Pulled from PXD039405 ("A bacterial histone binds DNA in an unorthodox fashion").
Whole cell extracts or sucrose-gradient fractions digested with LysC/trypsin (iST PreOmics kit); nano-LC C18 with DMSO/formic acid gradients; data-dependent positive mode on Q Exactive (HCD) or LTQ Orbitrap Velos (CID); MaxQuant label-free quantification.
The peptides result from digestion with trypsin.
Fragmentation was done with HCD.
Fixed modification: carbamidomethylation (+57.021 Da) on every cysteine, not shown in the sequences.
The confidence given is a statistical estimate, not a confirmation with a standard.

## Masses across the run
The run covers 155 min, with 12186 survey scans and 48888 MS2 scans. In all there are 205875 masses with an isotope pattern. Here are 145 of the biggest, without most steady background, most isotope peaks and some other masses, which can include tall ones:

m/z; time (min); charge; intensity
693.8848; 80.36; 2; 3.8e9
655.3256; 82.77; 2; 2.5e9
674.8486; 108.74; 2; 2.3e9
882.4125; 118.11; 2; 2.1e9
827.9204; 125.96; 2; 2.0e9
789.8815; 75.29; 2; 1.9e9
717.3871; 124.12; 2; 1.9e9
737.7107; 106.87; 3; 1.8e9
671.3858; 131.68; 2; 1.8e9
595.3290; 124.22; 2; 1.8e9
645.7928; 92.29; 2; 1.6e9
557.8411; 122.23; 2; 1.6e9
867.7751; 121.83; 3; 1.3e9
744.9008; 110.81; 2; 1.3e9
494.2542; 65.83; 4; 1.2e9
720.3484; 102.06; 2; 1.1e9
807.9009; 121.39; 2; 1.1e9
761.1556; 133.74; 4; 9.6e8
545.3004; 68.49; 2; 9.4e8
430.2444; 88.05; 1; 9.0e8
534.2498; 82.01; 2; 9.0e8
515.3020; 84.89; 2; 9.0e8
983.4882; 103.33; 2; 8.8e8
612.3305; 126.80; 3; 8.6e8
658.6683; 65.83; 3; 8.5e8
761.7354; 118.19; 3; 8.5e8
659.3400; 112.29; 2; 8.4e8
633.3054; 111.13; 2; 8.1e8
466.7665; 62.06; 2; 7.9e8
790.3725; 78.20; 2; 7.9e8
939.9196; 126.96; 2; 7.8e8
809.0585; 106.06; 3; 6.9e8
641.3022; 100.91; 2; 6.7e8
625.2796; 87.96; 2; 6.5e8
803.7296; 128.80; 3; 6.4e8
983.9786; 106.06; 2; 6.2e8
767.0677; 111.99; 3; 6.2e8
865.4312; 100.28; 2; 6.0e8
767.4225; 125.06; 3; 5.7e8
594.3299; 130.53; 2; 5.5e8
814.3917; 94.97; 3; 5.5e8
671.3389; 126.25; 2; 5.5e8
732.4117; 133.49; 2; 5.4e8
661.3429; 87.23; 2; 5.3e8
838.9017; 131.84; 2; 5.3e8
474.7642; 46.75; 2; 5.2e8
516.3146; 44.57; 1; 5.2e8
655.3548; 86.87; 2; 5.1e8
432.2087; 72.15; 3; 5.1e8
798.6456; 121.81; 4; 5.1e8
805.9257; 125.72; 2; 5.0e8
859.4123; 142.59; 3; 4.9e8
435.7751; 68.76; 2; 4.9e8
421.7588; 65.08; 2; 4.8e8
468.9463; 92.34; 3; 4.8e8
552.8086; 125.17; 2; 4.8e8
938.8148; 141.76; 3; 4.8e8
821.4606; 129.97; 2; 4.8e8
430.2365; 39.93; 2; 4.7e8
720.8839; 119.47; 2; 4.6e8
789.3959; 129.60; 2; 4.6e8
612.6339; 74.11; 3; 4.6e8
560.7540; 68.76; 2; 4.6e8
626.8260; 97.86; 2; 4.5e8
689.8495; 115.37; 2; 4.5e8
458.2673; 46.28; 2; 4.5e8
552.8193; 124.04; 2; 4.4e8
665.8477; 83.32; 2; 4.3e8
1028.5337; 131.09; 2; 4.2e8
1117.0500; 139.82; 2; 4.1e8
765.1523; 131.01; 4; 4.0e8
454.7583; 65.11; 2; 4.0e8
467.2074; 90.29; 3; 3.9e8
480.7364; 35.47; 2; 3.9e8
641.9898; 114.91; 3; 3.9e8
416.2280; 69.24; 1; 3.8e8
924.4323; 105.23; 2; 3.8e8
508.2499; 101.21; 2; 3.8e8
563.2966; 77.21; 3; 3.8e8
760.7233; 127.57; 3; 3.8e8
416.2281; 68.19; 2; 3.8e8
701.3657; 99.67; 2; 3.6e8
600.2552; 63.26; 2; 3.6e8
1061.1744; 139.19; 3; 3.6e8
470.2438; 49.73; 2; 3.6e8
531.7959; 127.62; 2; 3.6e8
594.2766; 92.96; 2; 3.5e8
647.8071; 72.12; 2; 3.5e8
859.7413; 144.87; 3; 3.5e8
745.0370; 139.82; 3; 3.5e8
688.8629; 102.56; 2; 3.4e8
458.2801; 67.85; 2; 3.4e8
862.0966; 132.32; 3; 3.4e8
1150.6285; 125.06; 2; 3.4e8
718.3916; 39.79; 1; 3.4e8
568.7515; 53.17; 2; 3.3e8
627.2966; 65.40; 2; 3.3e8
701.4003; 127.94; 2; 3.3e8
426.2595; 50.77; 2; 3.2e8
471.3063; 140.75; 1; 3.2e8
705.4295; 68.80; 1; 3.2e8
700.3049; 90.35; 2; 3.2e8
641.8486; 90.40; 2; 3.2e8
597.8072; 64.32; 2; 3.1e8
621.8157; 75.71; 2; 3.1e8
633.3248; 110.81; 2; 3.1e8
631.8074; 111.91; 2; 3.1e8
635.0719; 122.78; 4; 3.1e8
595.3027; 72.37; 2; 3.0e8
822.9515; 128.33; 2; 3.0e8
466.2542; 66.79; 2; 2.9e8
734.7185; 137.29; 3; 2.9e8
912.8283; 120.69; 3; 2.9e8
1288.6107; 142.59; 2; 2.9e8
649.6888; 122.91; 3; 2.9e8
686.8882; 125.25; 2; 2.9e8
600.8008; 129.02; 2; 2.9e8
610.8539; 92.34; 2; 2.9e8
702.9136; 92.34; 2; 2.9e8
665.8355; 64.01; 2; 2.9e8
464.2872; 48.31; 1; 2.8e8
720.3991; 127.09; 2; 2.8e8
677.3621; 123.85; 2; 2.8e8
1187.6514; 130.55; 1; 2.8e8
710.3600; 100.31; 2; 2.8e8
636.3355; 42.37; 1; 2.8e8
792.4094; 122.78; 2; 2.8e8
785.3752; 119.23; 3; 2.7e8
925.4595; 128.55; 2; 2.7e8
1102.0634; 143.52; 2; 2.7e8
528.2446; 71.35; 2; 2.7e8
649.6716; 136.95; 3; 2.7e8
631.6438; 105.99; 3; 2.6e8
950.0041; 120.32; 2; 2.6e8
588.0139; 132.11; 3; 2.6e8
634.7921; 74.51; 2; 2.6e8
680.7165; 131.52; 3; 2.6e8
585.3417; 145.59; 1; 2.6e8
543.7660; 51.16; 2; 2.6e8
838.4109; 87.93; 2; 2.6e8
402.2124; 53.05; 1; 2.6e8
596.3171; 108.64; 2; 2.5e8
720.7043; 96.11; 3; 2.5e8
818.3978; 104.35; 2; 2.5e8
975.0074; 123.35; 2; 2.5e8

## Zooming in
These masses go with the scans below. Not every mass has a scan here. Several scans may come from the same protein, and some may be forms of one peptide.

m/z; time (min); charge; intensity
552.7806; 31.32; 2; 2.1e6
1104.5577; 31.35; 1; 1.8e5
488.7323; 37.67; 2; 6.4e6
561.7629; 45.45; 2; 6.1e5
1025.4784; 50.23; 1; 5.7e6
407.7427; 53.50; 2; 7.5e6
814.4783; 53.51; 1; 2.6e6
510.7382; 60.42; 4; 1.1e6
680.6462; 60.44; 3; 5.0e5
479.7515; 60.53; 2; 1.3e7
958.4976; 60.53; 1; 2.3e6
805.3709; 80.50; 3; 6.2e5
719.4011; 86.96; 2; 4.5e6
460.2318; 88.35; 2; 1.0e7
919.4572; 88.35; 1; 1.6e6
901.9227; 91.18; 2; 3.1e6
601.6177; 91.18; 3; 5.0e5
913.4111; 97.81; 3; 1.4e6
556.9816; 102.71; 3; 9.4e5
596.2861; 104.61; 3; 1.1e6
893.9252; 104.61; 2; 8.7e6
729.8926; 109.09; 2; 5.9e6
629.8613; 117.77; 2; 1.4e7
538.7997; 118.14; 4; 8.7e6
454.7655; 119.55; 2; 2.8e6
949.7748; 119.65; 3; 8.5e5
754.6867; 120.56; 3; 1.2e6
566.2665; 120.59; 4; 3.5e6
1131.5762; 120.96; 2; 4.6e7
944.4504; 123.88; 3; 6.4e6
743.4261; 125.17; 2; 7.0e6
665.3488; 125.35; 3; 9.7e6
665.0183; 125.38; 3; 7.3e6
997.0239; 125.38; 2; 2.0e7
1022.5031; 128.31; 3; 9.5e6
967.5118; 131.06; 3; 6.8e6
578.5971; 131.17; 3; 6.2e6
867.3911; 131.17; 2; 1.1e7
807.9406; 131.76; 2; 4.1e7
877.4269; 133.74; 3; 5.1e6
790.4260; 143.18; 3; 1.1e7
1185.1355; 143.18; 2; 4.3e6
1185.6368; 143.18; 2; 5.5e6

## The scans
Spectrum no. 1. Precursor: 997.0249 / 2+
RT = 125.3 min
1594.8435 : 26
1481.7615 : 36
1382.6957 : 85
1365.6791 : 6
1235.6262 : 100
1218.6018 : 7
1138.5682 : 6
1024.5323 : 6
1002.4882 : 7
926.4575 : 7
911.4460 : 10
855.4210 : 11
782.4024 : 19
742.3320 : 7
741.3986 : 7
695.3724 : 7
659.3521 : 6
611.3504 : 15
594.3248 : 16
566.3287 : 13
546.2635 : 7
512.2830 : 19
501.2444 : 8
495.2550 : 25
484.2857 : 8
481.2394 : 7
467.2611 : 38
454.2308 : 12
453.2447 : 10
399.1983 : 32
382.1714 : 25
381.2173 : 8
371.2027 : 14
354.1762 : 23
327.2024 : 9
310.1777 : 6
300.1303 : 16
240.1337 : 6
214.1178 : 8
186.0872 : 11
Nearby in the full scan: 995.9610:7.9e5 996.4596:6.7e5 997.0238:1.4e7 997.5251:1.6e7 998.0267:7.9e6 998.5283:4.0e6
Putative peptide: GGANVLVFPNLESSNIAYK
Chance of being right: 99%
Source protein: Malate dehydrogenase (mdh, Q6MM15)
Annotation: 186.09: b3 | 214.12: internal-NV | 300.13: b4 | 310.18: y2 | 327.20: internal-NVL | 371.20: a5 | 381.22: y3 | 382.17: b5-NH3 | 399.20: b5 | 454.23: internal-PNLE | 484.29: a6 | 495.26: b6-NH3 | 512.28: b6 | 594.32: b7-NH3 | 611.35: b7 | 695.37: y6 | 782.40: y7 | 911.45: y8 | 1024.53: y9 | 1138.57: y10 | 1218.60: y11-NH3 | 1235.63: y11 | 1365.68: y12-NH3 | 1382.70: y12 | 1481.76: y13 | 1594.84: y14

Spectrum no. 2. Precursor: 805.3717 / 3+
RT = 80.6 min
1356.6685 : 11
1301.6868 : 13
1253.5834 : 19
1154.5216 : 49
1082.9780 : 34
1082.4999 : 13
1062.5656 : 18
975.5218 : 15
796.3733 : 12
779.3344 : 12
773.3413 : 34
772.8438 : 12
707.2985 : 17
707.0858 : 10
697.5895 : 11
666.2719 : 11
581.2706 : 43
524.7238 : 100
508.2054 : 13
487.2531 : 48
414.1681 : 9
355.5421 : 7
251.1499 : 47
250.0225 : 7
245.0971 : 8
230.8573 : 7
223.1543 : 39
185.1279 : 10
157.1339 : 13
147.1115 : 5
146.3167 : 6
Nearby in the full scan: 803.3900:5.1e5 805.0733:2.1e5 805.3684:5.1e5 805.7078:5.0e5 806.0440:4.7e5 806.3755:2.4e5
Putative peptide: HLSDNTQHDLVGYNLAQ[Deamidated]ACEK
Chance of being right: 40%
Other candidates: HLSDNTQHDLVGYN[Deamidated]LAQACEK [10%]
Too few site-determining ions to place the modification firmly.
Source protein: HEPN domain-containing protein (Bd0786, Q6MPQ9), if the peptide is right
Annotation for the leading candidate: 147.11: y1 | 157.13: internal-LA-CO | 185.13: internal-LA | 223.15: a2 | 251.15: b2 | 524.72: b9++ | 581.27: b10++ | 707.30: y6 | 779.33: b7-NH3 | 796.37: b7 | 1082.50: y19++ | 1154.52: y10 | 1253.58: y11

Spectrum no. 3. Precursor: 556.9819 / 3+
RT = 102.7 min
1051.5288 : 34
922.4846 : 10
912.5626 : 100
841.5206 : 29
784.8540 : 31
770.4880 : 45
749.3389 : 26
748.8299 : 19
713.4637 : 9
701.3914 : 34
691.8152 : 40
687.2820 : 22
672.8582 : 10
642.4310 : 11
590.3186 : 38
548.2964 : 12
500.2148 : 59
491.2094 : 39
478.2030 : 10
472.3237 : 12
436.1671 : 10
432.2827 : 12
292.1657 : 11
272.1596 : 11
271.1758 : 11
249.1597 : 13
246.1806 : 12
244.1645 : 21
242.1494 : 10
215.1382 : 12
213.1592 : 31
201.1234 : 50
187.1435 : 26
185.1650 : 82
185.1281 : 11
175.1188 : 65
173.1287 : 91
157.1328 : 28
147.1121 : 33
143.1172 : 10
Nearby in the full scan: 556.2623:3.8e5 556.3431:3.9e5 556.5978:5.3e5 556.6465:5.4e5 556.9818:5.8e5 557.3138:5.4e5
Putative peptide: VILYKEEDFVSVVK isolated at M+1
Chance of being right: 99%
Source protein: Quinone oxidoreductase (qor, Q6MQZ6)
Annotation: 147.11: y1 | 173.13: y3++ | 185.17: a2 | 213.16: b2 | 246.18: y2 | 432.28: y4 | 491.21: internal-EDFV | 590.32: y10++ | 922.48: y8 | 1051.53: y9

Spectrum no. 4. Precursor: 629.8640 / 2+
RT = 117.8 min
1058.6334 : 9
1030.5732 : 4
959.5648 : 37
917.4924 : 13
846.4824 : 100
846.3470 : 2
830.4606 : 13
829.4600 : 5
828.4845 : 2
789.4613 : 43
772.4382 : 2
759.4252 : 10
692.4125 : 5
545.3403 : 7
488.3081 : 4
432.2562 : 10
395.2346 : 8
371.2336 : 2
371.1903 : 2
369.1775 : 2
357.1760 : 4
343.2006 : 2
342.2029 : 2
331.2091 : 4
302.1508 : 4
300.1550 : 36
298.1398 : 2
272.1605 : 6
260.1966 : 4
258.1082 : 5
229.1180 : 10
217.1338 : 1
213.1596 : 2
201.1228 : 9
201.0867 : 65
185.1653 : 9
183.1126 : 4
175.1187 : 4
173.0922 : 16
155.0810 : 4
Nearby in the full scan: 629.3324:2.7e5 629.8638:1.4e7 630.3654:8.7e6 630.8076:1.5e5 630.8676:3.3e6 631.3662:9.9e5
Putative peptide: AEVIGPFLTGVR
Chance of being right: 99%
Source protein: Malate dehydrogenase (mdh, Q6MM15)
Annotation: 155.08: internal-GP | 173.09: a2 | 175.12: y1 | 185.17: internal-VI-CO | 201.09: b2 | 213.16: internal-VI | 272.16: a3 | 300.16: b3 | 302.15: internal-GPF | 331.21: y3 | 395.23: y7++ | 432.26: y4 | 545.34: y5 | 692.41: y6 | 772.44: y7-NH3 | 789.46: y7 | 829.46: y8-NH3 | 846.48: y8 | 959.56: y9 | 1058.63: y10
Apparently also in the isolation window: LDLSAGVDVEIK, 2+, precursor 629.85. Ions: 229.12: b2 | 260.20: y2 | 342.20: b3 | 488.31: y4 | 759.43: y7 | 830.46: y8 | 917.49: y9 | 1030.57: y10

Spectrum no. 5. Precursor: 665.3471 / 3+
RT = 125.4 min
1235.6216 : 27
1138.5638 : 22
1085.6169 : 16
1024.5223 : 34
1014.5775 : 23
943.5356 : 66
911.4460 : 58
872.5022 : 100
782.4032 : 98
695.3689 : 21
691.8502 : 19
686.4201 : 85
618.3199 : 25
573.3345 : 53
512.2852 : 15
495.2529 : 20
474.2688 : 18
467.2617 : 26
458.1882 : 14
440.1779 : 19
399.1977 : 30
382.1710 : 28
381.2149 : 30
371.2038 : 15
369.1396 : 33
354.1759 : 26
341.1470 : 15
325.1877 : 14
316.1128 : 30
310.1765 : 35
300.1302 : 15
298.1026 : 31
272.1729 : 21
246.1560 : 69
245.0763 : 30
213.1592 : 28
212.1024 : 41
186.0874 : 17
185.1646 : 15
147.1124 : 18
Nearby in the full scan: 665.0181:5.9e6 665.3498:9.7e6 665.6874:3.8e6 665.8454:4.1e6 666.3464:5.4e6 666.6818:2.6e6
Putative peptide: GGANVLVFPNLESSNIAYK isolated at M+1
Chance of being right: 90%
Source protein: Malate dehydrogenase (mdh, Q6MM15)
Annotation: 147.11: y1 | 186.09: b3 | 300.13: b4 | 310.18: y2 | 325.19: internal-PNL | 371.20: a5 | 381.21: y3 | 382.17: b5-NH3 | 399.20: b5 | 495.25: b6-NH3 | 512.29: b6 | 618.32: y11++ | 691.85: y12++ | 695.37: y6 | 782.40: y7 | 911.45: y8 | 1024.52: y9 | 1138.56: y10 | 1235.62: y11

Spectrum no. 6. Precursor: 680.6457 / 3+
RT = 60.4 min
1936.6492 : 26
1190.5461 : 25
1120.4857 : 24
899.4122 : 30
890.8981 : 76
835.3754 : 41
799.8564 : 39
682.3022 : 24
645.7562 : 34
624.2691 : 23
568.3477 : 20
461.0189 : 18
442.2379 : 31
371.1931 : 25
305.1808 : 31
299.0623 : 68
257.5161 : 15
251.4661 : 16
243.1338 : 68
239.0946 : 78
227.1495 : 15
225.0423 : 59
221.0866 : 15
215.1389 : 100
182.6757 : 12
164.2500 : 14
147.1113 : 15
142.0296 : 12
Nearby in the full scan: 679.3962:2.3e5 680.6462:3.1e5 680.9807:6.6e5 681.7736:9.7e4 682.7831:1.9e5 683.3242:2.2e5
Putative peptide: LEQAAEAHAMMEASQHTGK
Chance of being right: 90%
Source protein: Quinone oxidoreductase (qor, Q6MQZ6)
Annotation: 147.11: y1 | 215.14: a2 | 243.13: b2 | 305.18: y3 | 371.19: b3 | 442.24: b4 | 799.86: b15++ | 835.38: y16++ | 890.90: y17-NH3++ | 899.41: y17++ | 1190.55: y11

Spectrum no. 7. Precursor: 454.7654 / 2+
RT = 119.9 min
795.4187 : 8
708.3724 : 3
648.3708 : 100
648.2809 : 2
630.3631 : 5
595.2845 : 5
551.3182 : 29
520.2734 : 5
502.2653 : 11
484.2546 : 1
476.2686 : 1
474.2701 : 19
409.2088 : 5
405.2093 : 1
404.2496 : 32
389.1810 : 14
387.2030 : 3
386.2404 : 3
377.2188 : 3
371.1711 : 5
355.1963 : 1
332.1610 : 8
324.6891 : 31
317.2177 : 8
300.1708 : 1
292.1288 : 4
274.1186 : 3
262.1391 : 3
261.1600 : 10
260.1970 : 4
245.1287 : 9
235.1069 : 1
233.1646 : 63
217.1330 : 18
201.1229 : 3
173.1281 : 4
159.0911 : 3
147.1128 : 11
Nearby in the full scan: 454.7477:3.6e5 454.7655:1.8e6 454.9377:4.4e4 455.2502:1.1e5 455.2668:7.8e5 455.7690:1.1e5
Putative peptide: LFPFSGLK
Chance of being right: 99%
Source protein: Malate dehydrogenase (mdh, Q6MM15)
Annotation: 147.11: y1 | 217.13: internal-FP-CO | 233.16: a2 | 235.11: internal-FS | 245.13: internal-FP | 260.20: y2 | 261.16: b2 | 274.12: internal-FSG-H2O | 292.13: internal-FSG | 317.22: y3 | 324.69: y6++ | 332.16: internal-PFS | 386.24: y4-H2O | 389.18: internal-PFSG | 404.25: y4 | 502.27: internal-PFSGL | 551.32: y5 | 630.36: y6-H2O | 648.37: y6

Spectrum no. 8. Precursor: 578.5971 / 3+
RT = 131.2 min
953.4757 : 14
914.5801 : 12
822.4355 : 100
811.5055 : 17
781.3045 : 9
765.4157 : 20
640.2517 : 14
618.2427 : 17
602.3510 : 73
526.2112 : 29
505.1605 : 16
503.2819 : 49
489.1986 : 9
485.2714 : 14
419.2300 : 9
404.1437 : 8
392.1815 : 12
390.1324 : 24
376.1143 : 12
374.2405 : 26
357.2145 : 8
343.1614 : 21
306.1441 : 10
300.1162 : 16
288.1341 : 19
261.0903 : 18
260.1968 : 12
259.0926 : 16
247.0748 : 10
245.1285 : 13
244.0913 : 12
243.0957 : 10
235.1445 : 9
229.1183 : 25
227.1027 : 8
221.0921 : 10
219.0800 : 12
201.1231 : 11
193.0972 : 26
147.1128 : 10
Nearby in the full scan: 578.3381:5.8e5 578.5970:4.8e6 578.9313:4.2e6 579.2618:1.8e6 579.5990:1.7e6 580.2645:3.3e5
Putative peptide: LDMEEYMGYVENLK
Chance of being right: 99%
Source protein: HEPN domain-containing protein (Bd0786, Q6MPQ9)
Annotation: 147.11: y1 | 193.10: internal-GY-CO | 201.12: a2 | 219.08: internal-DM-CO | 221.09: internal-GY | 229.12: b2 | 244.09: internal-EN | 247.07: internal-DM | 259.09: internal-EE | 260.20: y2 | 261.09: internal-ME | 343.16: internal-VEN | 357.21: y3-NH3 | 374.24: y3 | 376.11: internal-DME | 390.13: internal-MEE | 392.18: internal-YVE | 485.27: y4-H2O | 489.20: b4 | 503.28: y4 | 505.16: internal-DMEE | 602.35: y5 | 618.24: b5 | 765.42: y6 | 781.30: b6 | 822.44: y7 | 953.48: y8

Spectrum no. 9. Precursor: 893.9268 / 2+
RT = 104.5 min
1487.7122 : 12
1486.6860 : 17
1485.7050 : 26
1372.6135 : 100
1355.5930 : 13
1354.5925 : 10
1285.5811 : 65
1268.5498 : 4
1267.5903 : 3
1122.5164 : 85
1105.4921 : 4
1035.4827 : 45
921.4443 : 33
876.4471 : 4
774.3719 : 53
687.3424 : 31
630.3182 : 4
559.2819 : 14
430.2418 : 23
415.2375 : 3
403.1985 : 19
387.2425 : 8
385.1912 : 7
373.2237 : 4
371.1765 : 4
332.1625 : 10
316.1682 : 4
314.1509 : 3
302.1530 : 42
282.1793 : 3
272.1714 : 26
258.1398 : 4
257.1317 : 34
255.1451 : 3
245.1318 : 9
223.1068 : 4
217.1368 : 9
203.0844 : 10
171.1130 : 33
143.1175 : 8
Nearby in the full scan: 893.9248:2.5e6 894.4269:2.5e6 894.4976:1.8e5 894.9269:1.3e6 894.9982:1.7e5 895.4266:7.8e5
Putative peptide: VAMLSYSNFSGAEGTPR
Chance of being right: 99%
Source protein: Malate dehydrogenase (mdh, Q6MM15)
Annotation: 143.12: a2 | 171.11: b2 | 203.08: internal-AM | 217.14: internal-ML-CO | 245.13: internal-ML | 255.15: y2-NH3 | 272.17: y2 | 302.15: b3 | 314.15: internal-MLS-H2O | 316.17: internal-AML | 332.16: internal-MLS | 373.22: y3 | 387.24: a4 | 403.20: internal-AMLS | 415.24: b4 | 430.24: y4 | 559.28: y5 | 630.32: y6 | 687.34: y7 | 774.37: y8 | 921.44: y9 | 1035.48: y10 | 1105.49: y11-NH3 | 1122.52: y11 | 1268.55: y12-NH3 | 1285.58: y12 | 1354.59: y13-H2O | 1355.59: y13-NH3 | 1372.61: y13 | 1485.71: y14

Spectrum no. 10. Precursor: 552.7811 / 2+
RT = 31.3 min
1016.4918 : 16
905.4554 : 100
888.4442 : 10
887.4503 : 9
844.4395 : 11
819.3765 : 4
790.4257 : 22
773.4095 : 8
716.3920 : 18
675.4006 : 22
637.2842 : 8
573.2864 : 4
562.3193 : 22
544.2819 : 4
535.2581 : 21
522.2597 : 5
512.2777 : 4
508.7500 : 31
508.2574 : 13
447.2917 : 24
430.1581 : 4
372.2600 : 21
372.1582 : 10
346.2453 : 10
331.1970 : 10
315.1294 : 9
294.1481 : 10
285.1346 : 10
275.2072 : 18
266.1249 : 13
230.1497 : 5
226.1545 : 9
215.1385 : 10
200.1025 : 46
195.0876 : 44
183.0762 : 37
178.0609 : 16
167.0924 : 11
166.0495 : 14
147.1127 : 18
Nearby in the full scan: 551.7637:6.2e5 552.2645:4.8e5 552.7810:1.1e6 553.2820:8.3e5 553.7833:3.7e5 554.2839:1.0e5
Putative peptide: AQDDLDTAKK
Chance of being right: 99%
Source protein: HEPN domain-containing protein (Bd0786, Q6MPQ9)
Annotation: 147.11: y1 | 183.08: b2-NH3 | 200.10: b2 | 275.21: y2 | 315.13: b3 | 346.25: y3 | 430.16: b4 | 447.29: y4 | 508.26: y9-H2O++ | 508.75: y9-NH3++ | 562.32: y5 | 675.40: y6 | 773.41: y7-NH3 | 790.43: y7 | 887.45: y8-H2O | 905.46: y8 | 1016.49: y9-NH3

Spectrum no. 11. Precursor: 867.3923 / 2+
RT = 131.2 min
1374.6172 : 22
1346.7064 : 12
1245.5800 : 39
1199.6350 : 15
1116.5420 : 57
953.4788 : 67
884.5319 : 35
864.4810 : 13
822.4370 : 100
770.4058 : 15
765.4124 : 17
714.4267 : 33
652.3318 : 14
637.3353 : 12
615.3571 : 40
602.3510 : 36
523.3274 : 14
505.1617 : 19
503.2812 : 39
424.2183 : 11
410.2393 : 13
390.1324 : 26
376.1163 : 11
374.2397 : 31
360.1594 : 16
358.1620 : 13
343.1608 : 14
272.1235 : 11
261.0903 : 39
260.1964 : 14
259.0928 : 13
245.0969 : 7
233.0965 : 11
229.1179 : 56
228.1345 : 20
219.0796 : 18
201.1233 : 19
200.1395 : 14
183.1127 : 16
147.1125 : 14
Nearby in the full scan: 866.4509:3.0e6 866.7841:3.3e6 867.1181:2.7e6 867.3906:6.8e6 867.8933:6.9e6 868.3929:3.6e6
Same neutral mass as scan 8, in a different charge state and at about the same time. Shared peaks include scan 8's y1, y2, y3, y4, y5, y6, y7 and y8.
Putative peptide: LDMEEYMGYVENLK
Chance of being right: 99%
Source protein: HEPN domain-containing protein (Bd0786, Q6MPQ9)
Annotation: 147.11: y1 | 200.14: internal-NL-CO | 201.12: a2 | 228.13: internal-NL | 229.12: b2 | 233.10: internal-ME-CO | 259.09: internal-EE | 260.20: y2 | 261.09: internal-ME | 343.16: internal-VEN | 360.16: b3 | 374.24: y3 | 376.12: internal-DME | 390.13: internal-MEE | 503.28: y4 | 505.16: internal-DMEE | 602.35: y5 | 765.41: y6 | 822.44: y7 | 953.48: y8 | 1116.54: y9 | 1245.58: y10 | 1374.62: y11
Apparently also in the isolation window: VGDVVTGSVVEVQSDYVLVDINYK, 3+, precursor 866.45. Ions: 272.12: b3 | 424.22: y3 | 652.33: y5 | 864.48: y7

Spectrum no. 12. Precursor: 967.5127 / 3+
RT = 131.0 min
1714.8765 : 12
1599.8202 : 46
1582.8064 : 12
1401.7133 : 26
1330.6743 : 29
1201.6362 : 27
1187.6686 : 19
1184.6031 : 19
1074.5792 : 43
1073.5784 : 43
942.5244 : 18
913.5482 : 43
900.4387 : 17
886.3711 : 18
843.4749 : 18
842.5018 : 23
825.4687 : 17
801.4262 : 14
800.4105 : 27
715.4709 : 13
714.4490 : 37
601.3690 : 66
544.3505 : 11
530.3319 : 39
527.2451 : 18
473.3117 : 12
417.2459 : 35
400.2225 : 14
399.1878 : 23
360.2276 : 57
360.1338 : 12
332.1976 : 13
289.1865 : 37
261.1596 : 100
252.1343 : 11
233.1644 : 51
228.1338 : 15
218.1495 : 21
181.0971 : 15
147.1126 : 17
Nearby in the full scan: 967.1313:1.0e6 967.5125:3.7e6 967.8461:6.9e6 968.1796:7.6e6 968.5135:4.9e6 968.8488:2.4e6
Putative peptide: FLVLADTTVNLNPTAEQCAQIALQAAK
Chance of being right: 99%
Source protein: Malate dehydrogenase (mdh, Q6MM15)
Annotation: 147.11: y1 | 218.15: y2 | 228.13: internal-NL | 233.16: a2 | 261.16: b2 | 289.19: y3 | 360.13: internal-QCA | 360.23: b3 | 399.19: internal-PTAE | 400.22: y4-NH3 | 417.25: y4 | 473.31: b4 | 527.25: internal-PTAEQ | 530.33: y5 | 544.35: b5 | 601.37: y6 | 714.45: y7 | 800.41: y15++ | 842.50: y8 | 913.55: y9 | 942.52: b9-H2O | 1073.58: y10 | 1074.58: b10 | 1184.60: y11-NH3 | 1187.67: b11 | 1201.64: y11 | 1330.67: y12 | 1401.71: y13 | 1599.82: y15

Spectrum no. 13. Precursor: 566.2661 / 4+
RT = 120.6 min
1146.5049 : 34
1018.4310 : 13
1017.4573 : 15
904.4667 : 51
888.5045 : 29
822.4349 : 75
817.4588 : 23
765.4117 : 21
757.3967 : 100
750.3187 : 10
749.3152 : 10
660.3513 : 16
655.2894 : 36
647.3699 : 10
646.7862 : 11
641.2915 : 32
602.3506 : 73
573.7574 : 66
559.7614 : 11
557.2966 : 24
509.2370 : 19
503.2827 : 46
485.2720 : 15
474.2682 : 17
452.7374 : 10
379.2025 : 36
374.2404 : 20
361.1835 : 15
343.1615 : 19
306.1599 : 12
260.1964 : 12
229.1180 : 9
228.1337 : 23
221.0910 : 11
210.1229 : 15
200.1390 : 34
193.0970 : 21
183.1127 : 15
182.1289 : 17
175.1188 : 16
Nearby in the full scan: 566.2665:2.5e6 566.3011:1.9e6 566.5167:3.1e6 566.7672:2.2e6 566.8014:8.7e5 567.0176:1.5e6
Relative to scan 11, the neutral mass is about 528.27 Da heavier. Shared peaks include that scan's y2, y3, y4, y5, y6 and y7.
Putative peptide: KDERLDMEEYMGYVENLK
Chance of being right: 99%
Source protein: HEPN domain-containing protein (Bd0786, Q6MPQ9)
Annotation: 193.10: internal-GY-CO | 200.14: internal-NL-CO | 221.09: internal-GY | 228.13: internal-NL | 229.12: internal-LD | 260.20: y2 | 343.16: internal-VEN | 374.24: y3 | 485.27: y4-H2O | 503.28: y4 | 509.24: b8++ | 573.76: b9++ | 602.35: y5 | 655.29: b10++ | 749.32: b12++ | 765.41: y6 | 822.43: y7 | 1017.46: b8 | 1146.50: b9

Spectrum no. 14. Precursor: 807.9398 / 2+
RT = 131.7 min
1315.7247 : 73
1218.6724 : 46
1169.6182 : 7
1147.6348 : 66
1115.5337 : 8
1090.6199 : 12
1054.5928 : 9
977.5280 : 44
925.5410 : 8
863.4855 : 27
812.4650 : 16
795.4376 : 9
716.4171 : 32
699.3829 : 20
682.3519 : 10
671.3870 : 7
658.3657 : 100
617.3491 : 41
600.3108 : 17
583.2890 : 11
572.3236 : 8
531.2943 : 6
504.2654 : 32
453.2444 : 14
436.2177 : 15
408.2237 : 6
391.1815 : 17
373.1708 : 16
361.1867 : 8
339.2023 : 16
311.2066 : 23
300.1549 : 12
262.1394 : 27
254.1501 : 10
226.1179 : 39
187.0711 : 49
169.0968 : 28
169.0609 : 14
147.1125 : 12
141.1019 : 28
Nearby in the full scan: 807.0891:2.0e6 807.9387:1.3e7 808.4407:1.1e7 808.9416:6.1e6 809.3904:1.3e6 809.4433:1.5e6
Putative peptide: EGIPAGLNFVLLEDK
Chance of being right: 99%
Source protein: Malate dehydrogenase (mdh, Q6MM15)
Annotation: 141.10: internal-PA-CO | 147.11: y1 | 169.06: b2-H2O | 169.10: internal-PA | 187.07: b2 | 226.12: internal-PAG | 262.14: y2 | 300.15: b3 | 339.20: internal-GIPA | 361.19: internal-NFV | 373.17: y3-H2O | 391.18: y3 | 453.24: internal-PAGLN | 504.27: y4 | 600.31: internal-PAGLNF | 617.35: y5 | 658.37: y12++ | 716.42: y6 | 863.49: y7 | 977.53: y8 | 1090.62: y9 | 1147.63: y10 | 1218.67: y11 | 1315.72: y12

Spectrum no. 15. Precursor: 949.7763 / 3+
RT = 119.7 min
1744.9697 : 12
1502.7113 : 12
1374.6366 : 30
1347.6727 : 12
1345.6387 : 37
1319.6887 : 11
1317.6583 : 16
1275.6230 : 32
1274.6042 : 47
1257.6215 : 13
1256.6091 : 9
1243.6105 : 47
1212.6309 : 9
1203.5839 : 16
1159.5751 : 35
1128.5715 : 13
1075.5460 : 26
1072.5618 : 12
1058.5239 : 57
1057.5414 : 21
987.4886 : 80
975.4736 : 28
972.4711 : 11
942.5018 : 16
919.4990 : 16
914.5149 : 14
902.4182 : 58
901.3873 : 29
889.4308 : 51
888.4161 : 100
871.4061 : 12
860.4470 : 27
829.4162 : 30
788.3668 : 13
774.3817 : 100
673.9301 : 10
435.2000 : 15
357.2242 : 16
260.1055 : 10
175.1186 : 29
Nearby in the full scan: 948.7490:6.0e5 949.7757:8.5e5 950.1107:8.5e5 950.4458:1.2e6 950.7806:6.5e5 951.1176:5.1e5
Putative peptide: SLRPDLM[Oxidation]IEGDMQADTAVNPEIMER
Chance of being right: 90%
Source protein: Malate dehydrogenase (mdh, Q6MM15)
Annotation: 175.12: y1 | 260.11: internal-MQ | 357.22: b3 | 435.20: y3 | 774.38: y6 | 829.42: b7 | 871.41: y7-NH3 | 888.42: y7 | 914.51: a8 | 942.50: b8 | 987.49: y8 | 1058.52: y9 | 1128.57: b10 | 1159.58: y10 | 1243.61: b11 | 1256.61: y11-H2O | 1257.62: y11-H2O isotope | 1274.60: y11 | 1345.64: y12 | 1374.64: b12 | 1502.71: b13

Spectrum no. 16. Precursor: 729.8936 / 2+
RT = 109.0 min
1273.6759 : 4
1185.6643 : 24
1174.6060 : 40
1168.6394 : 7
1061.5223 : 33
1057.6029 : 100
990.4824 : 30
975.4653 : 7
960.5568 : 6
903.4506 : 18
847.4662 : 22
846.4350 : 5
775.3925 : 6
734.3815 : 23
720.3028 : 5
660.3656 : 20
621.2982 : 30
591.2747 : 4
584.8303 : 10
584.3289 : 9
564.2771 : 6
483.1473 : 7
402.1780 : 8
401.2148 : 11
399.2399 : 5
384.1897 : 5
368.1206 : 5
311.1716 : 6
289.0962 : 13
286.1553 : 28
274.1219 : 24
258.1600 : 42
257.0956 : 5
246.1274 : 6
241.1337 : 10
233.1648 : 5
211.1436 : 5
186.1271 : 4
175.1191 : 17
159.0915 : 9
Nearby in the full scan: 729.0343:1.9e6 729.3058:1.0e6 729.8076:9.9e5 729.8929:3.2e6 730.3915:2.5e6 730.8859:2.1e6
Putative peptide: ICQPILLGYPER
Chance of being right: 99%
Source protein: Malate dehydrogenase (mdh, Q6MM15)
Annotation: 175.12: y1 | 211.14: internal-PI | 246.13: a2 | 274.12: b2 | 289.10: internal-CQ | 384.19: y3-NH3 | 401.21: y3 | 402.18: b3 | 564.28: y4 | 584.33: y10-H2O++ | 584.83: y10-H2O++ isotope | 621.30: y5 | 734.38: y6 | 847.47: y7 | 960.56: y8 | 1057.60: y9 | 1168.64: y10-NH3 | 1185.66: y10

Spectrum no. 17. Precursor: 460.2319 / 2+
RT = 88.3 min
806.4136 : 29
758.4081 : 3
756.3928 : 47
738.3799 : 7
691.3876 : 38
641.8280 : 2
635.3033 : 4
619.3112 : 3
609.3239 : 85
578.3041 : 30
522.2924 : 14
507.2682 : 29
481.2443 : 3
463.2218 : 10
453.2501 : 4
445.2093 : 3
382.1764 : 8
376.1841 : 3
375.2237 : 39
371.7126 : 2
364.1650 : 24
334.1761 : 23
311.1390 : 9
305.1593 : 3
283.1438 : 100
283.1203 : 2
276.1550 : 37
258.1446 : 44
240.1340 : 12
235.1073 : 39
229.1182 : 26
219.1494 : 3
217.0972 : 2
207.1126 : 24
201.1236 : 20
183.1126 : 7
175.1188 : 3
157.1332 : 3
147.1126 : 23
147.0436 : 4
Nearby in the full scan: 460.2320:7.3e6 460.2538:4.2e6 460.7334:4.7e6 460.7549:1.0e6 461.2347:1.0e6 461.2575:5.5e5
Putative peptide: YFSFVEK
Chance of being right: 99%
Source protein: Malate dehydrogenase (mdh, Q6MM15)
Annotation: 147.11: y1 | 207.11: internal-FS-CO | 217.10: internal-FS-H2O | 235.11: internal-FS | 258.14: y2-H2O | 276.16: y2 | 283.14: a2 | 311.14: b2 | 334.18: internal-SFV | 364.17: internal-FSF-H2O | 375.22: y3 | 376.18: internal-FVE | 382.18: internal-FSF | 463.22: internal-SFVE | 481.24: internal-FSFV | 522.29: y4 | 609.32: y5 | 738.38: y6-H2O | 756.39: y6
Apparently also in the isolation window: IDLAGQFR, 2+, precursor 460.25. Ions: 175.12: y1 | 229.12: b2 | 507.27: y4 | 578.30: y5 | 691.39: y6 | 806.41: y7

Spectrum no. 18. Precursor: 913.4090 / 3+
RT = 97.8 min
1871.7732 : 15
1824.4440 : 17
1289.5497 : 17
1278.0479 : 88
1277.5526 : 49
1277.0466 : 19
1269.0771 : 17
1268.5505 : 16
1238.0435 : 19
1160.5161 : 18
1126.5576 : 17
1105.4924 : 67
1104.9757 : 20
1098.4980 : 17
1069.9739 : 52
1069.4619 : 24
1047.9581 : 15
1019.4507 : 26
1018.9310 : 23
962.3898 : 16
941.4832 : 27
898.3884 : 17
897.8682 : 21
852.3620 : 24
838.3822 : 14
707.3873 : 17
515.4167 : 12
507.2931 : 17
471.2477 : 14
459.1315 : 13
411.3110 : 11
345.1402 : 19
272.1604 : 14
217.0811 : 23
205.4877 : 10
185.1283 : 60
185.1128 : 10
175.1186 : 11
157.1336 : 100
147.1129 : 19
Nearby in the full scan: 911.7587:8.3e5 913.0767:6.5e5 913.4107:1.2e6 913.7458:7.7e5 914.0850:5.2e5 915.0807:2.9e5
Putative peptide: unassigned

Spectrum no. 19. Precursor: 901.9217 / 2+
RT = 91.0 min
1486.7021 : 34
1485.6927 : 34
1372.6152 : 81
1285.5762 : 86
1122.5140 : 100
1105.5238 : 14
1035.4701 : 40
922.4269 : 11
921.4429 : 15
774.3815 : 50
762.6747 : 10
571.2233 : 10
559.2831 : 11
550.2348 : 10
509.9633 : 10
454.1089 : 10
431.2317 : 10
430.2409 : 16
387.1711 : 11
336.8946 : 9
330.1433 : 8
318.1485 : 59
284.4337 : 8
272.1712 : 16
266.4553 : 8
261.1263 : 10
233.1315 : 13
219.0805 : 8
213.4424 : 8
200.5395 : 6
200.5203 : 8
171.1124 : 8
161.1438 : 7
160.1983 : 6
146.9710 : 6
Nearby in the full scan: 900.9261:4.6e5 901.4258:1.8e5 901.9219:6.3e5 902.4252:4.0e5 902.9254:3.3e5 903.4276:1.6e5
Relative to scan 9, this peptide measures about 15.99 Da heavier. The peaks in common include scan 9's y4, y5, y8, y9, y11, y12, y13 and y14. Shifted by that mass: that scan's b3 to 318.15, b4 to 431.23.
Putative peptide: VAM[Oxidation]LSYSNFSGAEGTPR
Chance of being right: 99%
Source protein: Malate dehydrogenase (mdh, Q6MM15)
Annotation: 171.11: b2 | 219.08: internal-AM[Oxidation] | 233.13: internal-M[Oxidation]L-CO | 261.13: internal-M[Oxidation]L | 272.17: y2 | 318.15: b3 | 430.24: y4 | 431.23: b4 | 559.28: y5 | 774.38: y8 | 921.44: y9 | 1122.51: y11 | 1285.58: y12 | 1372.62: y13 | 1485.69: y14 | 1486.70: y14 isotope

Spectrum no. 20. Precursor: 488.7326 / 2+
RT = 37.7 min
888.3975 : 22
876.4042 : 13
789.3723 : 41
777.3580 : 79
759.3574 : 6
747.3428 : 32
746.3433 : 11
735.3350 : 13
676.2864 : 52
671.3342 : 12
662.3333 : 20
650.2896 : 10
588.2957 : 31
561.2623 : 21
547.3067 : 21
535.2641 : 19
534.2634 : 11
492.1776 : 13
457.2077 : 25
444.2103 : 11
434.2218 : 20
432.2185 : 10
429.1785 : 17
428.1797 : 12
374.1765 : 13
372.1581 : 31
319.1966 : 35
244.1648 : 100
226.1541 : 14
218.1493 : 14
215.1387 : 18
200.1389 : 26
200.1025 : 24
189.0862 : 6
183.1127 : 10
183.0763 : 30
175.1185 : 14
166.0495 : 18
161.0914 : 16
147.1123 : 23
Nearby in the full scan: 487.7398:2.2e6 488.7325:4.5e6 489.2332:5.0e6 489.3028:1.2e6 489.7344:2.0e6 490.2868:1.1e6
Compared with scan 10, this peptide measures about 128.10 Da lighter. Shared peaks include that scan's b2 and y1. Moved by the same mass: that scan's y3 to 218.15 (y2 here), y4 to 319.20 (y3 here), y5 to 434.22 (y4 here), y6 to 547.31 (y5 here), y7 to 662.33 (y6 here).
Putative peptide: AQDDLDTAK
Chance of being right: 99%
Source protein: HEPN domain-containing protein (Bd0786, Q6MPQ9)
Annotation: 147.11: y1 | 183.08: b2-NH3 | 200.10: b2 | 200.14: y2-H2O | 218.15: y2 | 319.20: y3 | 434.22: y4 | 444.21: y8-H2O++ | 547.31: y5 | 662.33: y6 | 777.36: y7 | 888.40: y8-NH3

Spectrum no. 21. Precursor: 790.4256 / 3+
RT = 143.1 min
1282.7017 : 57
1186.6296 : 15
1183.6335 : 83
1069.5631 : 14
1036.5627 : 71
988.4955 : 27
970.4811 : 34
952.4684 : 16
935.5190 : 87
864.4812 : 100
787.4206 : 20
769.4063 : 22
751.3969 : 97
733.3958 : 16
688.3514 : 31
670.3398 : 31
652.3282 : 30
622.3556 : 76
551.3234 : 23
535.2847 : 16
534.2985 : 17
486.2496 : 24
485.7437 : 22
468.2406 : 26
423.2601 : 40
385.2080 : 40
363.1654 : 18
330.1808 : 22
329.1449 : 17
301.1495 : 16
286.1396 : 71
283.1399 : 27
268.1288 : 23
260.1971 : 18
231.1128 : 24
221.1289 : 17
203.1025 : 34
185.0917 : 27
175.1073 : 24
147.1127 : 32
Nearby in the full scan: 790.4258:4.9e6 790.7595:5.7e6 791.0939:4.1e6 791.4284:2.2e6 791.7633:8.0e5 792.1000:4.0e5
Putative peptide: TTTVDGIVNSVVFTALEAQYIK
Chance of being right: 99%
Source protein: Malate dehydrogenase (mdh, Q6MM15)
Annotation: 147.11: y1 | 175.11: a2 | 185.09: b2-H2O | 203.10: b2 | 260.20: y2 | 283.14: internal-VNS-H2O | 286.14: b3-H2O | 301.15: internal-VNS | 329.14: internal-EAQ | 363.17: internal-AQY | 385.21: b4-H2O | 423.26: y3 | 551.32: y4 | 622.36: y5 | 670.34: b7-H2O | 688.35: b7 | 751.40: y6 | 769.41: b8-H2O | 787.42: b8 | 864.48: y7 | 935.52: y8 | 970.48: b10-H2O | 988.50: b10 | 1036.56: y9 | 1183.63: y10 | 1186.63: b12 | 1282.70: y11

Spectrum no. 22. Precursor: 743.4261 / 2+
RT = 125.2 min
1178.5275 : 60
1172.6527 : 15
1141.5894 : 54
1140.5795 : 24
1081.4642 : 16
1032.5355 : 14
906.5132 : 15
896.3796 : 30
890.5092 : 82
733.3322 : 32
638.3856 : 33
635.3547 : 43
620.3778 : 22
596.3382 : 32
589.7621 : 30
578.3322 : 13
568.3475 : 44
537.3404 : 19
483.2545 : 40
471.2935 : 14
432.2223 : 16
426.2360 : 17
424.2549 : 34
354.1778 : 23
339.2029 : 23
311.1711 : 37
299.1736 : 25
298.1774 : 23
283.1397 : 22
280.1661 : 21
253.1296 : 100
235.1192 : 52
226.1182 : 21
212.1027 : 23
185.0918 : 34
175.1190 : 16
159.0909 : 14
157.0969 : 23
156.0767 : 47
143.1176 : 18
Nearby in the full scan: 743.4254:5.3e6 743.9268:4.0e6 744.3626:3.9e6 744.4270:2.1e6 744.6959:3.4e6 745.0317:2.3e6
Putative peptide: no confident match

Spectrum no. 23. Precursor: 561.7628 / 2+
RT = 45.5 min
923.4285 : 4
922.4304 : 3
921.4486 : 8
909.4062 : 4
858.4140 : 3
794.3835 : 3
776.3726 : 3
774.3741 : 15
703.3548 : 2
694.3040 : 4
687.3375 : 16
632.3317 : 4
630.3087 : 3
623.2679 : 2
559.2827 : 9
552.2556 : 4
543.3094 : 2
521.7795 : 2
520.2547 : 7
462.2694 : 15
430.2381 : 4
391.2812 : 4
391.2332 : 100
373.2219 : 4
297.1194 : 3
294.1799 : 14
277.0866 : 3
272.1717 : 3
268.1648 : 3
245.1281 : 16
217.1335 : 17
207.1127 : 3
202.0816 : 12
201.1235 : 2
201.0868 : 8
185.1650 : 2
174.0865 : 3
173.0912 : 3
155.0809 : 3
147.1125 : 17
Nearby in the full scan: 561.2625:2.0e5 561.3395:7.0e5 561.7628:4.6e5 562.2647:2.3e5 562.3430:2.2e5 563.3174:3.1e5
Relative to scan 9, this peptide measures about 664.33 Da lighter. Recurring here: that scan's y2, y3, y4, y5, y6, y7, y8 and y9.
Putative peptide: SNFSGAEGTPR
Chance of being right: 99%
Source protein: Malate dehydrogenase (mdh, Q6MM15)
Annotation: 174.09: a2 | 202.08: b2 | 272.17: y2 | 373.22: y3 | 430.24: y4 | 559.28: y5 | 630.31: y6 | 687.34: y7 | 774.37: y8 | 921.45: y9

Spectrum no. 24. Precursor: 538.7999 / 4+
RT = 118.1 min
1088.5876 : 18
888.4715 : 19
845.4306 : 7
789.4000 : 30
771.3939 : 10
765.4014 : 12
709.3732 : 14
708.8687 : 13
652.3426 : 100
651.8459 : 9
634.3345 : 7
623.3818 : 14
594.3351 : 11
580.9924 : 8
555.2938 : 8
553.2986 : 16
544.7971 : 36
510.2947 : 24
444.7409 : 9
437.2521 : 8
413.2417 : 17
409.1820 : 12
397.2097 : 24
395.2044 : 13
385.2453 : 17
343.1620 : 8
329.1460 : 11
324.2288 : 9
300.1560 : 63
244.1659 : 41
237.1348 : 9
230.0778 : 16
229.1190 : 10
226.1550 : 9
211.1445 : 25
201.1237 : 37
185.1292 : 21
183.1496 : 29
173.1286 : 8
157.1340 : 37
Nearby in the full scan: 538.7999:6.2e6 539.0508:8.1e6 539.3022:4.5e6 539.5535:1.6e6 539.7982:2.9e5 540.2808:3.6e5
Putative peptide: ALDIPLLNDVSIVHPSSHPK
Chance of being right: 99%
Source protein: Malate dehydrogenase (mdh, Q6MM15)
Annotation: 157.13: a2 | 173.13: internal-SI-CO | 183.15: internal-IP-CO | 185.13: b2 | 201.12: internal-SI | 211.14: internal-IP | 226.16: y2-H2O | 229.12: internal-LD | 230.08: internal-ND | 237.13: internal-VH | 244.17: y2 | 300.16: b3 | 324.23: internal-IPL | 329.15: internal-NDV | 343.16: internal-LND | 385.25: a4 | 395.20: y7++ | 409.18: internal-HPSS | 413.24: b4 | 437.25: internal-SIVH | 444.74: y8++ | 510.29: b5 | 544.80: y10++ | 553.30: internal-PLLND | 555.29: y5 | 594.34: y11++ | 623.38: b6 | 634.33: y6-H2O | 651.85: y12++ | 652.34: y6 | 708.87: y13++ | 709.37: y13++ isotope | 765.40: y14++ | 771.39: y7-H2O | 789.40: y7 | 888.47: y8 | 1088.59: y10

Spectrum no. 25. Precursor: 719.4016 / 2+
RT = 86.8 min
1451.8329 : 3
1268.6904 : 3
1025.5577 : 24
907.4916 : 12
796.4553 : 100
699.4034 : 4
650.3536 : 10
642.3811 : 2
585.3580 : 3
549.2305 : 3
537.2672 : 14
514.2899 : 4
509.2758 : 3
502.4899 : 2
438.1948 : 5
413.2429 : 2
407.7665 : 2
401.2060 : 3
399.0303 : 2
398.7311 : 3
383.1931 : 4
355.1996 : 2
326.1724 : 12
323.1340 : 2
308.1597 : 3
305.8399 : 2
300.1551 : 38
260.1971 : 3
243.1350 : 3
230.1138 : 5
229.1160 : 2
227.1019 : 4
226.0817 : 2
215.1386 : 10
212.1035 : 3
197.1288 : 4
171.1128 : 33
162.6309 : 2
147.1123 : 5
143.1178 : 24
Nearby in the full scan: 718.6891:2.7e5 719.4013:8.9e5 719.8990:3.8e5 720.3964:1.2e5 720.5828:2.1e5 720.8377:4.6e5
Putative peptide: AVEITQPGGPEVLK
Chance of being right: 99%
Source protein: Quinone oxidoreductase (qor, Q6MQZ6)
Annotation: 143.12: a2 | 147.11: y1 | 171.11: b2 | 197.13: internal-IT-H2O | 212.10: internal-PGG | 215.14: internal-IT | 227.10: internal-PE | 229.12: internal-VE | 230.11: internal-TQ | 243.14: internal-EI | 260.20: y2 | 300.16: b3 | 308.16: internal-PEV-H2O | 326.17: internal-PEV | 383.19: internal-GPEV | 398.73: y8++ | 413.24: b4 | 438.19: internal-PGGPE | 514.29: b5 | 537.27: internal-PGGPEV | 585.36: y5 | 642.38: y6 | 699.40: y7 | 796.46: y8 | 907.49: y9-NH3 | 1025.56: y10

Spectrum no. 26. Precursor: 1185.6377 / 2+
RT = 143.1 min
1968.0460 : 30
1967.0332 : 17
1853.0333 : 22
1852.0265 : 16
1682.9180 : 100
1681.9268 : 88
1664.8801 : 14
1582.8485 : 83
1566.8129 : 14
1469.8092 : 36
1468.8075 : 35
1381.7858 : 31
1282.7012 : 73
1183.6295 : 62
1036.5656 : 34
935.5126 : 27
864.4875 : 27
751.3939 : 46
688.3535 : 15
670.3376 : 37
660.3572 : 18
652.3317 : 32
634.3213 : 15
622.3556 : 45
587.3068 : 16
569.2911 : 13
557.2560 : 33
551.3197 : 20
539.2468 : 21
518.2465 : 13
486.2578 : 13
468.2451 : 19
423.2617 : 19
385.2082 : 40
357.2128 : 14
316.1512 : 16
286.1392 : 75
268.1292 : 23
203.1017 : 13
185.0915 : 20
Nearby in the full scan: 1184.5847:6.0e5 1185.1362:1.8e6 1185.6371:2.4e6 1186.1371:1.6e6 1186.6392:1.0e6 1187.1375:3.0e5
Putative peptide: TTTVDGIVNSVVFTALEAQYIK isolated at M+1
Chance of being right: 99%
Source protein: Malate dehydrogenase (mdh, Q6MM15)
Annotation: 185.09: b2-H2O | 203.10: b2 | 286.14: b3-H2O | 316.15: internal-TVD | 385.21: b4-H2O | 423.26: y3 | 518.25: b5 | 551.32: y4 | 557.26: b6-H2O | 622.36: y5 | 660.36: a7 | 670.34: b7-H2O | 688.35: b7 | 751.39: y6 | 864.49: y7 | 935.51: y8 | 1036.57: y9 | 1183.63: y10 | 1282.70: y11 | 1381.79: y12 | 1468.81: y13 | 1469.81: y13 isotope | 1582.85: y14 | 1664.88: y15-NH3 | 1681.93: y15 | 1682.92: y15 isotope | 1852.03: y17 | 1853.03: y17 isotope | 1967.03: y18 | 1968.05: y18 isotope

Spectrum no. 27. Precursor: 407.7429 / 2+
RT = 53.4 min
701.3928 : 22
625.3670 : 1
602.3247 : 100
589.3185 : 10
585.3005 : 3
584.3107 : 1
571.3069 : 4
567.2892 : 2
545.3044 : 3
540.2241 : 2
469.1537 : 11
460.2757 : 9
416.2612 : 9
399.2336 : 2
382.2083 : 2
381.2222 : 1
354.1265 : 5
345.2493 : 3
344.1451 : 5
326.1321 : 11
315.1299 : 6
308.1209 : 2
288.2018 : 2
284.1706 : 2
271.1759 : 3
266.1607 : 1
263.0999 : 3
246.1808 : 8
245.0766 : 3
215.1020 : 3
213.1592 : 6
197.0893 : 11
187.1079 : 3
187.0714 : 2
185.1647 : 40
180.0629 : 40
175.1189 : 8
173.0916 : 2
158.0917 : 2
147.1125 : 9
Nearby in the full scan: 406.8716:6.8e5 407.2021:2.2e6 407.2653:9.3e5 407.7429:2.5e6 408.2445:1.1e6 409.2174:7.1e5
Putative peptide: LVGEQLR
Chance of being right: 95%
Source protein: HEPN domain-containing protein (Bd0786, Q6MPQ9)
Annotation: 158.09: y1-NH3 | 175.12: y1 | 185.16: a2 | 187.07: internal-GE | 213.16: b2 | 271.18: y2-NH3 | 288.20: y2 | 315.13: internal-GEQ | 416.26: y3 | 545.30: y4 | 584.31: y5-H2O | 585.30: y5-NH3 | 602.32: y5 | 701.39: y6

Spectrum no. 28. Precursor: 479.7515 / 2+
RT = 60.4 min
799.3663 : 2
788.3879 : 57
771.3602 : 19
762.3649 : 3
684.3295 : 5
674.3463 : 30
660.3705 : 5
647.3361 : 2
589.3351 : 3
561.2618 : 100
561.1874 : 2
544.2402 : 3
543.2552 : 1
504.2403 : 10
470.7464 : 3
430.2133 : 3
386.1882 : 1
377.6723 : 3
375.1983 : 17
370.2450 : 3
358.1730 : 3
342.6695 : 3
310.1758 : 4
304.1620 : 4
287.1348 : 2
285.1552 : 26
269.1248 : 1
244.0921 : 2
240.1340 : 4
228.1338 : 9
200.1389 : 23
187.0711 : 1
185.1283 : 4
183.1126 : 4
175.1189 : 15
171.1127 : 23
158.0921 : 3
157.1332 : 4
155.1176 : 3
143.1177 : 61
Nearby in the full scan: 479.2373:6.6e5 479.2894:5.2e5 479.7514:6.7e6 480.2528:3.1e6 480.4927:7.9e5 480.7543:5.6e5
Putative peptide: GINLGEAER
Chance of being right: 99%
Source protein: Malate dehydrogenase (mdh, Q6MM15)
Annotation: 143.12: a2 | 158.09: y1-NH3 | 171.11: b2 | 175.12: y1 | 187.07: internal-GE | 200.14: internal-IN-CO | 228.13: internal-IN | 285.16: b3 | 287.13: y2-NH3 | 304.16: y2 | 358.17: y3-NH3 | 375.20: y3 | 386.19: y7-NH3++ | 470.75: precursor-H2O++ | 504.24: y4 | 543.26: y5-H2O | 544.24: y5-NH3 | 561.26: y5 | 674.35: y6 | 771.36: y7-NH3 | 788.39: y7

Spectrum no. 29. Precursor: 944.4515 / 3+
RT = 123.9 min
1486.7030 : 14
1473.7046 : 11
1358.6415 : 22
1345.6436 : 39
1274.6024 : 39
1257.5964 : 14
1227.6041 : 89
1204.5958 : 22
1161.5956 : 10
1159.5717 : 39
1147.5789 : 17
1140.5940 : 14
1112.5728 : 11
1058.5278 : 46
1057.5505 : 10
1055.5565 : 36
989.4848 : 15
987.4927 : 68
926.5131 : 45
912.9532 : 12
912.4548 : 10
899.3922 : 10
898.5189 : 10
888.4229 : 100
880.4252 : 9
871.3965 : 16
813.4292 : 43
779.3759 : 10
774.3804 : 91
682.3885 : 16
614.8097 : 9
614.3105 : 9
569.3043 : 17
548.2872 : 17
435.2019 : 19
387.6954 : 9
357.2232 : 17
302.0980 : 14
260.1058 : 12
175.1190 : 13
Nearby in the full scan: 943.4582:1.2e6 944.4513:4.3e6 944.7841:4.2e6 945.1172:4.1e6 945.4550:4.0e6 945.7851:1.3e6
Relative to scan 15, the neutral mass is about 15.97 Da lighter. Shared peaks include scan 15's y3, y6, y7, y8, y9, y10, y11 and y12. Shifted by that mass: scan 15's b7 to 813.43, b8 to 926.51, b10 to 1112.57, b12 to 1358.64.
Putative peptide: SLRPDLMIEGDMQADTAVNPEIMER
Chance of being right: 99%
Source protein: Malate dehydrogenase (mdh, Q6MM15)
Annotation: 175.12: y1 | 260.11: internal-MQ | 302.10: internal-EGD | 357.22: b3 | 387.70: y6++ | 435.20: y3 | 548.29: y4 | 569.30: b5 | 614.31: b11++ | 614.81: b11++ isotope | 682.39: b6 | 774.38: y6 | 779.38: b14++ | 813.43: b7 | 871.40: y7-NH3 | 888.42: y7 | 898.52: a8 | 926.51: b8 | 987.49: y8 | 1055.56: b9 | 1058.53: y9 | 1112.57: b10 | 1159.57: y10 | 1227.60: b11 | 1274.60: y11 | 1345.64: y12 | 1358.64: b12 | 1473.70: y13 | 1486.70: b13

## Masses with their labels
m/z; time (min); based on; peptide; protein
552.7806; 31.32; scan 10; AQDDLDTAKK; HEPN domain-containing protein (Q6MPQ9)
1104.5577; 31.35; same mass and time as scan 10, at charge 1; AQDDLDTAKK; HEPN domain-containing protein (Q6MPQ9)
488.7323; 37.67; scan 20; AQDDLDTAK; HEPN domain-containing protein (Q6MPQ9)
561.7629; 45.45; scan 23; SNFSGAEGTPR; mdh
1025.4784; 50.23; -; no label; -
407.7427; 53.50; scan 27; LVGEQLR; HEPN domain-containing protein (Q6MPQ9)
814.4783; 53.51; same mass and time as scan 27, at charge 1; LVGEQLR; HEPN domain-containing protein (Q6MPQ9)
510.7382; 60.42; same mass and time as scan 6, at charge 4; LEQAAEAHAMMEASQHTGK; qor
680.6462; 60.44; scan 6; LEQAAEAHAMMEASQHTGK; qor
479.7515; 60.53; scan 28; GINLGEAER; mdh
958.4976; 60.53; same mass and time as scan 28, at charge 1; GINLGEAER; mdh
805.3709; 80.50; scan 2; HLSDNTQHDLVGYNLAQ[Deamidated]ACEK (only a guess); HEPN domain-containing protein (Q6MPQ9), if the peptide is right
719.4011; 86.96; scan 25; AVEITQPGGPEVLK; qor
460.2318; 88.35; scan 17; YFSFVEK; mdh
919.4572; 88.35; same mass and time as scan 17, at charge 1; YFSFVEK; mdh
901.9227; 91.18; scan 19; VAM[Oxidation]LSYSNFSGAEGTPR; mdh
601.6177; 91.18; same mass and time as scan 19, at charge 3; VAM[Oxidation]LSYSNFSGAEGTPR; mdh
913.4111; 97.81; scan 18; no label; -
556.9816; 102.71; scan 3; VILYKEEDFVSVVK isolated at M+1; qor
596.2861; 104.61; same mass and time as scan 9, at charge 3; VAMLSYSNFSGAEGTPR; mdh
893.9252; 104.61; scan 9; VAMLSYSNFSGAEGTPR; mdh
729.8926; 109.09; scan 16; ICQPILLGYPER; mdh
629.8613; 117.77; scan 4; AEVIGPFLTGVR; mdh
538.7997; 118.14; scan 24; ALDIPLLNDVSIVHPSSHPK; mdh
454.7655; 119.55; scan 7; LFPFSGLK; mdh
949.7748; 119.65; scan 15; SLRPDLM[Oxidation]IEGDMQADTAVNPEIMER; mdh
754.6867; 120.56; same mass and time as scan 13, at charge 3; KDERLDMEEYMGYVENLK; HEPN domain-containing protein (Q6MPQ9)
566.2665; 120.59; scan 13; KDERLDMEEYMGYVENLK; HEPN domain-containing protein (Q6MPQ9)
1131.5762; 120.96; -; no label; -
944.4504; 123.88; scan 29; SLRPDLMIEGDMQADTAVNPEIMER; mdh
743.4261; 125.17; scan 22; no label; -
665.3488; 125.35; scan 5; GGANVLVFPNLESSNIAYK isolated at M+1; mdh
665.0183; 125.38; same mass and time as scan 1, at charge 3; GGANVLVFPNLESSNIAYK; mdh
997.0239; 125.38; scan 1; GGANVLVFPNLESSNIAYK; mdh
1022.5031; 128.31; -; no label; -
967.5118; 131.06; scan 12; FLVLADTTVNLNPTAEQCAQIALQAAK; mdh
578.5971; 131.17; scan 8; LDMEEYMGYVENLK; HEPN domain-containing protein (Q6MPQ9)
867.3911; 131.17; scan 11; LDMEEYMGYVENLK; HEPN domain-containing protein (Q6MPQ9)
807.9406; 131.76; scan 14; EGIPAGLNFVLLEDK; mdh
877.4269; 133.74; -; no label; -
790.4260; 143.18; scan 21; TTTVDGIVNSVVFTALEAQYIK; mdh
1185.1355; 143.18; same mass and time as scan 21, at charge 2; TTTVDGIVNSVVFTALEAQYIK; mdh
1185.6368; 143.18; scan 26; TTTVDGIVNSVVFTALEAQYIK isolated at M+1; mdh

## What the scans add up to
- Scans 1, 4, 5, 7, 9, 12, 14, 15, 16, 17, 19, 21, 23, 24, 26, 28 and 29: 13 peptides of Malate dehydrogenase (mdh, Q6MM15). These scans cover residues 363-374, 381-407, 416-424, 469-510, 521-537, 548-599, 607-618 and 627-648 of its 657 residues.
- Scans 3, 6 and 25: 3 peptides of Quinone oxidoreductase (qor, Q6MQZ6). These scans cover residues 3-16, 188-201 and 302-320 of its 326 residues.
- Scans 8, 10, 11, 13, 20 and 27: 5 peptides of HEPN domain-containing protein (Bd0786, Q6MPQ9). These scans cover residues 12-21, 100-117 and 119-125 of its 127 residues. Scan 2 may belong here too.